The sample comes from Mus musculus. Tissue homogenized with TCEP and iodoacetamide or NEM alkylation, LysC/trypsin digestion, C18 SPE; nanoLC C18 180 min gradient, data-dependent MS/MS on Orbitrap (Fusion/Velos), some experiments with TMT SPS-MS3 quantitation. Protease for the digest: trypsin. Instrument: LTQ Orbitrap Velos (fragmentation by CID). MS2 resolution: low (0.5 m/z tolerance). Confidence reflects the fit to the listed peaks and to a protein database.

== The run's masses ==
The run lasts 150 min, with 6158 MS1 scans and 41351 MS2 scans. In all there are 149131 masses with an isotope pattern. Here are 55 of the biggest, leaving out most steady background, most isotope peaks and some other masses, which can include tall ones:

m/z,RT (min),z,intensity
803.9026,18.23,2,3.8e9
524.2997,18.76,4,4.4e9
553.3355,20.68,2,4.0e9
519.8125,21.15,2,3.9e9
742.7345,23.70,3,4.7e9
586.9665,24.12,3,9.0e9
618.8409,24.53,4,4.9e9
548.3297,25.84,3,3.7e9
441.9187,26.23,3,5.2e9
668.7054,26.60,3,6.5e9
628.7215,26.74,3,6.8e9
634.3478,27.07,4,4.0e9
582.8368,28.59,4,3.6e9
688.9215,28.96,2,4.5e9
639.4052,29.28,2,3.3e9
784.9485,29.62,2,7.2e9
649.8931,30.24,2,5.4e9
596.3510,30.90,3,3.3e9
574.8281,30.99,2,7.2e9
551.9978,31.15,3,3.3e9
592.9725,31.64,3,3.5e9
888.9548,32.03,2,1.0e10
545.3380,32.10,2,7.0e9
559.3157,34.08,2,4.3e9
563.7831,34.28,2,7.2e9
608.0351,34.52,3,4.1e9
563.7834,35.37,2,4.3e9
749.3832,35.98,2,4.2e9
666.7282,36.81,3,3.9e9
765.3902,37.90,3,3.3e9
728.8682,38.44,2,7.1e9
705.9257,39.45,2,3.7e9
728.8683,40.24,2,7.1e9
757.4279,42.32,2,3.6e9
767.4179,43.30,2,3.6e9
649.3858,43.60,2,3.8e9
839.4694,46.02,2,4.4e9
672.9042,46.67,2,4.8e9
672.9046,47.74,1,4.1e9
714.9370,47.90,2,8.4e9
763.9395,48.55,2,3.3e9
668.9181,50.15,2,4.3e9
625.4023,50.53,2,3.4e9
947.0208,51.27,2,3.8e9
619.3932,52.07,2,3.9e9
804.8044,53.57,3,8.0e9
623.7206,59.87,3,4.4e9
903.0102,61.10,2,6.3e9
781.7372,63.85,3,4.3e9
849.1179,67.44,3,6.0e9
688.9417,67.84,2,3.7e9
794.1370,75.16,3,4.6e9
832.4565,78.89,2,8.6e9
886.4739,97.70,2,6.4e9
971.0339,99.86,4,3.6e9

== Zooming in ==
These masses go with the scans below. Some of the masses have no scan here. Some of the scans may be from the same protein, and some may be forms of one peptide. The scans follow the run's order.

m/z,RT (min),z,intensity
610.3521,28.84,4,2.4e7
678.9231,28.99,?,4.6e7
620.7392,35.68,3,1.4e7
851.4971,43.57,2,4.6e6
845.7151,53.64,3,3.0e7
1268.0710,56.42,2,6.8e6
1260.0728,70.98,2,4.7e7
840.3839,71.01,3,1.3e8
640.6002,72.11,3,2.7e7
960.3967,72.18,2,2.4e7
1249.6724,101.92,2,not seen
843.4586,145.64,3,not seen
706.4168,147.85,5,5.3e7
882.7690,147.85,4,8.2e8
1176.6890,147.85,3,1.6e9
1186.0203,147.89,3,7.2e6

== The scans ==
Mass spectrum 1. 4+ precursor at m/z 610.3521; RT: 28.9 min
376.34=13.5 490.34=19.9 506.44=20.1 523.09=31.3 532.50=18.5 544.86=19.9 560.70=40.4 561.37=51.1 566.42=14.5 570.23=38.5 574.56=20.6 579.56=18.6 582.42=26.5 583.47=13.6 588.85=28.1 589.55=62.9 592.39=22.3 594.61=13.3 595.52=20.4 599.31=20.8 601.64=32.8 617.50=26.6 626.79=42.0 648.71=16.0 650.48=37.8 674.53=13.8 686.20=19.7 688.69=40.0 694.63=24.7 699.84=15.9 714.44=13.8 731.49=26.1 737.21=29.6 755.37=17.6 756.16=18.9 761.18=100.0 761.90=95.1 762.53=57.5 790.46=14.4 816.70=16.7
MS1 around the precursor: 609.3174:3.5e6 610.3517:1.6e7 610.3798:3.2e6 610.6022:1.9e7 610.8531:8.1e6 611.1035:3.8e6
Peak labels: none
Proposed peptides: no confident match

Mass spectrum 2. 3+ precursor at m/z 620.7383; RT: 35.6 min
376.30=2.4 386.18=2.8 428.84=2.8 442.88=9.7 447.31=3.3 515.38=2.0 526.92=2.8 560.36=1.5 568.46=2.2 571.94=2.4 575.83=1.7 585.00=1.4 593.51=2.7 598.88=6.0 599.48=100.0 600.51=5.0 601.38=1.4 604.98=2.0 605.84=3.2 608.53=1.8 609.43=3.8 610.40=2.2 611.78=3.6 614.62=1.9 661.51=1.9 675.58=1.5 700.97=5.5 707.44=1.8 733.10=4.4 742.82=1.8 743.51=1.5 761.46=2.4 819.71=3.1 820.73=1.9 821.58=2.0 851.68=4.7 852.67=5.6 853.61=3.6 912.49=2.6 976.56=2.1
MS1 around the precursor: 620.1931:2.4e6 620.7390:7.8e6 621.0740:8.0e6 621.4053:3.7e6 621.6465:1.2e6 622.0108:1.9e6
Peak labels:
376.30: y1
442.88: b4++
447.31: y2
526.92: b6++
976.56: y7
Proposed peptides:
  [+229.1629]-ALK[+229.1629]IPAM[+15.9949]TIAK[+229.1629] - 0.90
From: 60 kDa heat shock protein, mitochondrial (Hspd1, P63038)

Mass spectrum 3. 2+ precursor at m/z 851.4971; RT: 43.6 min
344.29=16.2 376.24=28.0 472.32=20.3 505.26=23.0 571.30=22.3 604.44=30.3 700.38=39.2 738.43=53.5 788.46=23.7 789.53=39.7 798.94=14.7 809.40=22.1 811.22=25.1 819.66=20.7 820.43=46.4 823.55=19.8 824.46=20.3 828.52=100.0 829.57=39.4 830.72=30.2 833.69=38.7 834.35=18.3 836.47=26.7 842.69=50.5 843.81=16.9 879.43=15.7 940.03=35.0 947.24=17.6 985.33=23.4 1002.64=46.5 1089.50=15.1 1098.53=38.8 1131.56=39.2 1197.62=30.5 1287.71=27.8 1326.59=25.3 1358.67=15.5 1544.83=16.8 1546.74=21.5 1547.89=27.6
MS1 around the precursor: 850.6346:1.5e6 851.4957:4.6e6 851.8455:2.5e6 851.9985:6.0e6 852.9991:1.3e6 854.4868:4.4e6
Peak labels:
344.29: b1
376.24: y1
472.32: b3
505.26: y2
571.30: b4
604.44: y3
700.38: b5
842.69: precursor-H2O++
985.33: b8
1002.64: y7
1098.53: b9
1131.56: y8
1197.62: b10
1287.71: y10
1326.59: b11
1358.67: y11
Proposed peptides:
  [+229.1629]-NAGVEGS[+27.9949]LIVEK[+229.1629] - 0.90
From: 60 kDa heat shock protein, mitochondrial (Hspd1, P63038)

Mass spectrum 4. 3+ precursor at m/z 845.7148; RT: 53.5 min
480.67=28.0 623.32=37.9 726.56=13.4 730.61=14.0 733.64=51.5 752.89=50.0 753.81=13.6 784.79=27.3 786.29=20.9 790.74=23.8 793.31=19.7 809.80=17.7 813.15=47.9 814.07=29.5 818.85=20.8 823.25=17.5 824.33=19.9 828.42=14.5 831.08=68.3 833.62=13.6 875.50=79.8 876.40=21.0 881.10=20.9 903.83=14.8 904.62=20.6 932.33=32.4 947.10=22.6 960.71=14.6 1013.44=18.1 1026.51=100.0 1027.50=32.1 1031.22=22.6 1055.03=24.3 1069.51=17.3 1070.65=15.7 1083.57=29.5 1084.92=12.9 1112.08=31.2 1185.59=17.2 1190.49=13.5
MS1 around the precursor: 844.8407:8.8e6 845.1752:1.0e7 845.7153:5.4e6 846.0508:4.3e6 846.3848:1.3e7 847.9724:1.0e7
Peak labels:
623.32: b7++
752.89: b10++
786.29: y9
809.80: b12++
828.42: b3-NH3
875.50: b13++
903.83: b14++
932.33: b15++
960.71: b4 or b16++
1026.51: b17++
1031.22: y12
1055.03: b18++
1083.57: b19++
1112.08: b20++
1185.59: b21++
Proposed peptides:
  [+229.1629]-EEK[+229.1629]DPGMGAMGGMGGGMGGGM[+15.9949]F - 0.98
From: 60 kDa heat shock protein, mitochondrial (Hspd1, P63038)

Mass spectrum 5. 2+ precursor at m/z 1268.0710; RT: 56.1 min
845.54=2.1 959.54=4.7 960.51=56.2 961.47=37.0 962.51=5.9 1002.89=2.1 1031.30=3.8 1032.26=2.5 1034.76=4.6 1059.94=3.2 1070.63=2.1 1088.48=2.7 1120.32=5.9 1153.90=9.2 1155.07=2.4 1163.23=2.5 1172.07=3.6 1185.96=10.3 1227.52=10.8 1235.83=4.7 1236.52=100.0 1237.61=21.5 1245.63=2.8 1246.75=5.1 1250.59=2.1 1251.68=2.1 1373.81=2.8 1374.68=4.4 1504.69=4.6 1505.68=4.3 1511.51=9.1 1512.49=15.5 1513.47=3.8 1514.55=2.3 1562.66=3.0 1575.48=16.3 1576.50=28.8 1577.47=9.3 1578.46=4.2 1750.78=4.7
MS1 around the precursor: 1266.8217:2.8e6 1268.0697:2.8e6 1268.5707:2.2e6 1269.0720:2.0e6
Peak labels:
845.54: b3
960.51: b4
961.47: b4 13C
1031.30: y12
1032.26: y12 13C
1185.96: b21++
1227.52: b7-H2O
1245.63: b7
1373.81: b9
1504.69: b10
1505.68: b10 13C
1575.48: y18
Proposed peptides:
  [+229.1629]-EEK[+229.1629]DPGMGAMGGM[+15.9949]GGGMGGGMF - 0.45
  [+229.1629]-EEK[+229.1629]DPGMGAMGGMGGGM[+15.9949]GGGMF - 0.35
  [+229.1629]-EEK[+229.1629]DPGMGAMGGMGGGMGGGM[+15.9949]F - 0.05
From: 60 kDa heat shock protein, mitochondrial (Hspd1, P63038)

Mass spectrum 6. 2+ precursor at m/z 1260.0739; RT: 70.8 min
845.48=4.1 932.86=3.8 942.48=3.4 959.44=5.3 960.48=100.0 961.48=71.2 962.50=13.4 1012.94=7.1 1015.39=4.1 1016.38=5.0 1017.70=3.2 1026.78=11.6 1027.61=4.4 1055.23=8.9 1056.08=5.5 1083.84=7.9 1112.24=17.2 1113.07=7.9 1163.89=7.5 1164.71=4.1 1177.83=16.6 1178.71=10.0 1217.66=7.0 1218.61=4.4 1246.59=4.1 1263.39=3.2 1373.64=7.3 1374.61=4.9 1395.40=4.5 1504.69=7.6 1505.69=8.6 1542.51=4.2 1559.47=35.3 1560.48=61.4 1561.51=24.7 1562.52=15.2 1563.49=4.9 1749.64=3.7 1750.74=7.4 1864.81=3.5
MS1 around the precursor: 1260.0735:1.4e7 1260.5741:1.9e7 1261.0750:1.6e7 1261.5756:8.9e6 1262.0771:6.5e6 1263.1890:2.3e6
Relative to scan 4, the neutral mass is about 15.99 Da lighter. Shared peaks include that scan's b17++, b18++ and b20++. Moved by the same mass, divided by the ion's charge: scan 4's b21++ to 1177.83, y12 to 1015.39.
Peak labels:
845.48: b3
942.48: b4-H2O
960.48: b4
961.48: b4 13C
1015.39: y12
1016.38: y20++
1026.78: b17++
1055.23: b18++
1112.24: b20++
1177.83: b21++
1217.66: a7
1373.64: b9
1374.61: b9 13C
1504.69: b10
1505.69: b10 13C
1559.47: y18
1749.64: b13
Proposed peptides:
  [+229.1629]-EEK[+229.1629]DPGMGAMGGMGGGMGGGMF - 0.99
From: 60 kDa heat shock protein, mitochondrial (Hspd1, P63038)

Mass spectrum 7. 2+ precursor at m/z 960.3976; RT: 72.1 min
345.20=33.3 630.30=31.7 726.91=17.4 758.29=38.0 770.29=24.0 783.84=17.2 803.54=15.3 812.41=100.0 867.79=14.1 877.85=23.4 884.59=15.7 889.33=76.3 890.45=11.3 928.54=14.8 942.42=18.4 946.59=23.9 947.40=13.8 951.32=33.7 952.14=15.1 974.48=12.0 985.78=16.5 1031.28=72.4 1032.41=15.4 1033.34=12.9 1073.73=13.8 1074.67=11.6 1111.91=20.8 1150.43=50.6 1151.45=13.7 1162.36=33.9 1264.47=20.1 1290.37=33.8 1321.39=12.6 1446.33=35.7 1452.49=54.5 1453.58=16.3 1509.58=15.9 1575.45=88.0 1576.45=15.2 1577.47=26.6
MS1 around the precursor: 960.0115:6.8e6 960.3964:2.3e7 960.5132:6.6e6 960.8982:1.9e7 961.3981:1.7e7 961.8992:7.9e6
Peak labels:
345.20: b1
630.30: b4
758.29: b6
770.29: y9
889.33: b7
890.45: b7 13C
951.32: precursor-H2O++
974.48: y11
1031.28: y12
1032.41: y12 13C
1150.43: b10
1151.45: b10 13C
1162.36: y13
1264.47: b12
1290.37: y15
1321.39: b13
1452.49: b14
1453.58: b14 13C
1509.58: b15
1575.45: y18
1576.45: y18 13C
Proposed peptides:
  [+229.1629]-DPGMGAMGGM[+15.9949]GGGMGGGMF - 0.99
From: 60 kDa heat shock protein, mitochondrial (Hspd1, P63038)

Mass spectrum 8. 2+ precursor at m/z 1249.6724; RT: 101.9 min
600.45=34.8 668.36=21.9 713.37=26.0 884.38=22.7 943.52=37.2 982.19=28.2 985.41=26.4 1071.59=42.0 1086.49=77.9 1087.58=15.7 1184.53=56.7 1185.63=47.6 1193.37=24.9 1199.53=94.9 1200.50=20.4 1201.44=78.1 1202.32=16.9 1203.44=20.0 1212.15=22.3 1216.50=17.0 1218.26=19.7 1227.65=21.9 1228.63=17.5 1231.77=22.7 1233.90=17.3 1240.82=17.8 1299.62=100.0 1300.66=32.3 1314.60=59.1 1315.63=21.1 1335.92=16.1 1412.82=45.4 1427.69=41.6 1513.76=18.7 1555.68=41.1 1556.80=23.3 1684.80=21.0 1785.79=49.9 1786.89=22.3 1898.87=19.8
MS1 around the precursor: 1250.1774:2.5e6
Peak labels:
600.45: y8++
668.36: y3
713.37: b4
884.38: y5
943.52: b6
985.41: y6
1071.59: b7
1086.49: y7
1087.58: y7 13C
1184.53: b8
1185.63: b8 13C
1199.53: y8
1200.50: y8 13C
1240.82: precursor-H2O++
1299.62: b9
1300.66: b9 13C
1314.60: y9
1315.63: y9 13C
1412.82: b10
1427.69: y10
1513.76: b11
1555.68: y11
1556.80: y11 13C
1684.80: y12
1785.79: y13
1786.89: y13 13C
1898.87: y14
Proposed peptides:
  [+229.1629]-IQEITEQLDITTSEYEK[+229.1629] - 0.99
From: 60 kDa heat shock protein, mitochondrial (Hspd1, P63038)

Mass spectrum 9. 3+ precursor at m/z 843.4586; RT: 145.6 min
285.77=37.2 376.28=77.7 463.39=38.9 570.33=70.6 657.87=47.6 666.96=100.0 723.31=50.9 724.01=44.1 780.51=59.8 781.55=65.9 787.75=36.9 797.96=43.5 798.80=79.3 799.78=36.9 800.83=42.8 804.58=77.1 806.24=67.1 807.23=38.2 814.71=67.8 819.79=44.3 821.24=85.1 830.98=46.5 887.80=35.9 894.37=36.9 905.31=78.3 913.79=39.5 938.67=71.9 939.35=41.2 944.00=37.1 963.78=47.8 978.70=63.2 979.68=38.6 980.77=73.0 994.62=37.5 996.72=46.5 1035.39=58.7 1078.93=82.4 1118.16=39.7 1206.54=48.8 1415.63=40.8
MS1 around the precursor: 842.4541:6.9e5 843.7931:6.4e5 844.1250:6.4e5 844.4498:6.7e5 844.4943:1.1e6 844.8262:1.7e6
Peak labels:
376.28: y1
570.33: y3
780.51: y5
781.55: b4
830.98: y13++
Proposed peptides:
  [+229.1629]-LC[+125.0477]PLSFGEGVEFDPLPPK[+229.1629] - 0.90
From: Refilin-B (Rflnb, Q5SVD0)

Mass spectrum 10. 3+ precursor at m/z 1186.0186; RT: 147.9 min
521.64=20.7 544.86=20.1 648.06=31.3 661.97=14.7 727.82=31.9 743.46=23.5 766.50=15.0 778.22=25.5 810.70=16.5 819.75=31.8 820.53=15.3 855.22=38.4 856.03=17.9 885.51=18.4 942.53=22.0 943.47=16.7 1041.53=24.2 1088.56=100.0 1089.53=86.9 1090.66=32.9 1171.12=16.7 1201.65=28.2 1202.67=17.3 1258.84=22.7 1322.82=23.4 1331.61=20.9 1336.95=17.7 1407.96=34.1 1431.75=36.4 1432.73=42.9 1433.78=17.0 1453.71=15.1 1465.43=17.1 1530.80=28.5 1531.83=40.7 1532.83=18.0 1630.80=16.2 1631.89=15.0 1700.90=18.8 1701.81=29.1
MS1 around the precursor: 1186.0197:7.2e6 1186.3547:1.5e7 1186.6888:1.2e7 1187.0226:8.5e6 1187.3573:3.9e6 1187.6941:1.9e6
Peak labels:
544.86: y5++
743.46: b5
778.22: b14++
855.22: b16-H2O++
885.51: b7
942.53: b8
943.47: b8 13C
1041.53: b9
1088.56: y5
1089.53: y5 13C
1201.65: y6
1202.67: y6 13C
1431.75: y8
1453.71: b13
1530.80: y9
1700.90: y11
Proposed peptides:
  [+229.1629]-TALLDAAGVAS[+27.9949]LLTTAEAVVTEIPK[+229.1629]EEK[+229.1629] - 0.30
From: 60 kDa heat shock protein, mitochondrial (Hspd1, P63038), if the peptide is right

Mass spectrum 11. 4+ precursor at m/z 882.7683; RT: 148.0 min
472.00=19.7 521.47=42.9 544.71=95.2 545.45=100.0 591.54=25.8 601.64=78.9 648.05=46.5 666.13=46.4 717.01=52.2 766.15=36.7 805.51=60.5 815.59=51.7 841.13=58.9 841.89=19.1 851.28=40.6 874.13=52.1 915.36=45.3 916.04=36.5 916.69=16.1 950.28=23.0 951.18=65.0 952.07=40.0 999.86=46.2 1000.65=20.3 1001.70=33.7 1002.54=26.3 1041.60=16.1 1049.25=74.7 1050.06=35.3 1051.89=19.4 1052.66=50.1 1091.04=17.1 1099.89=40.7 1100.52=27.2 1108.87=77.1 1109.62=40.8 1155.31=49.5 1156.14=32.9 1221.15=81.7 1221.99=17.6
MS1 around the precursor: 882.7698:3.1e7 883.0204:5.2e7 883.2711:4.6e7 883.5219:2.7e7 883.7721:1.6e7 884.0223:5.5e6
Peak labels:
472.00: b8++
666.13: y7++
766.15: y9++
841.13: b16-H2O++
950.28: b18++
951.18: y13++
999.86: b19++
1001.70: y14++
1041.60: b9
1049.25: b20++
1091.04: b21-H2O++ or b21-NH3++
1099.89: b21++
1108.87: y16++
1155.31: b22-H2O++
1221.15: b23++
Proposed peptides:
  [+229.1629]-TALLDAAGVASLLTTAEAVVTEIPK[+229.1629]EEK[+229.1629] - 0.90
From: 60 kDa heat shock protein, mitochondrial (Hspd1, P63038)

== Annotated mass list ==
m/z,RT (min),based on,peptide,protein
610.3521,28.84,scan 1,unknown,-
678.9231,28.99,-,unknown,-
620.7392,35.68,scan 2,[+229.1629]-ALK[+229.1629]IPAM[+15.9949]TIAK[+229.1629],Hspd1
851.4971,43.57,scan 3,[+229.1629]-NAGVEGS[+27.9949]LIVEK[+229.1629],Hspd1
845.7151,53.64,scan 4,[+229.1629]-EEK[+229.1629]DPGMGAMGGMGGGMGGGM[+15.9949]F,Hspd1
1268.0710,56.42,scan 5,[+229.1629]-EEK[+229.1629]DPGMGAMGGM[+15.9949]GGGMGGGMF (site uncertain),Hspd1
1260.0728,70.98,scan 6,[+229.1629]-EEK[+229.1629]DPGMGAMGGMGGGMGGGMF,Hspd1
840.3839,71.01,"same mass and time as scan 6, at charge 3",[+229.1629]-EEK[+229.1629]DPGMGAMGGMGGGMGGGMF,Hspd1
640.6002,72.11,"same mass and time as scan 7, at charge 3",[+229.1629]-DPGMGAMGGM[+15.9949]GGGMGGGMF,Hspd1
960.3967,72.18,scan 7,[+229.1629]-DPGMGAMGGM[+15.9949]GGGMGGGMF,Hspd1
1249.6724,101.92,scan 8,[+229.1629]-IQEITEQLDITTSEYEK[+229.1629],Hspd1
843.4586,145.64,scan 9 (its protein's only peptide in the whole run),[+229.1629]-LC[+125.0477]PLSFGEGVEFDPLPPK[+229.1629],Rflnb (rests on one peptide)
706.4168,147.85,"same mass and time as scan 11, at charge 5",[+229.1629]-TALLDAAGVASLLTTAEAVVTEIPK[+229.1629]EEK[+229.1629],Hspd1
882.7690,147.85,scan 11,[+229.1629]-TALLDAAGVASLLTTAEAVVTEIPK[+229.1629]EEK[+229.1629],Hspd1
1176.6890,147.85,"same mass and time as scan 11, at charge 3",[+229.1629]-TALLDAAGVASLLTTAEAVVTEIPK[+229.1629]EEK[+229.1629],Hspd1
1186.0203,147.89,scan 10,[+229.1629]-TALLDAAGVAS[+27.9949]LLTTAEAVVTEIPK[+229.1629]EEK[+229.1629] (only a guess),"Hspd1, if the peptide is right"

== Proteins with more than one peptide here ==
- Scans 2, 3, 4, 5, 6, 7, 8 and 11: 6 peptides of 60 kDa heat shock protein, mitochondrial (Hspd1, P63038). These scans cover residues 371-387, 471-493 and 527-573 of its 573 residues. Scan 10 may belong here too.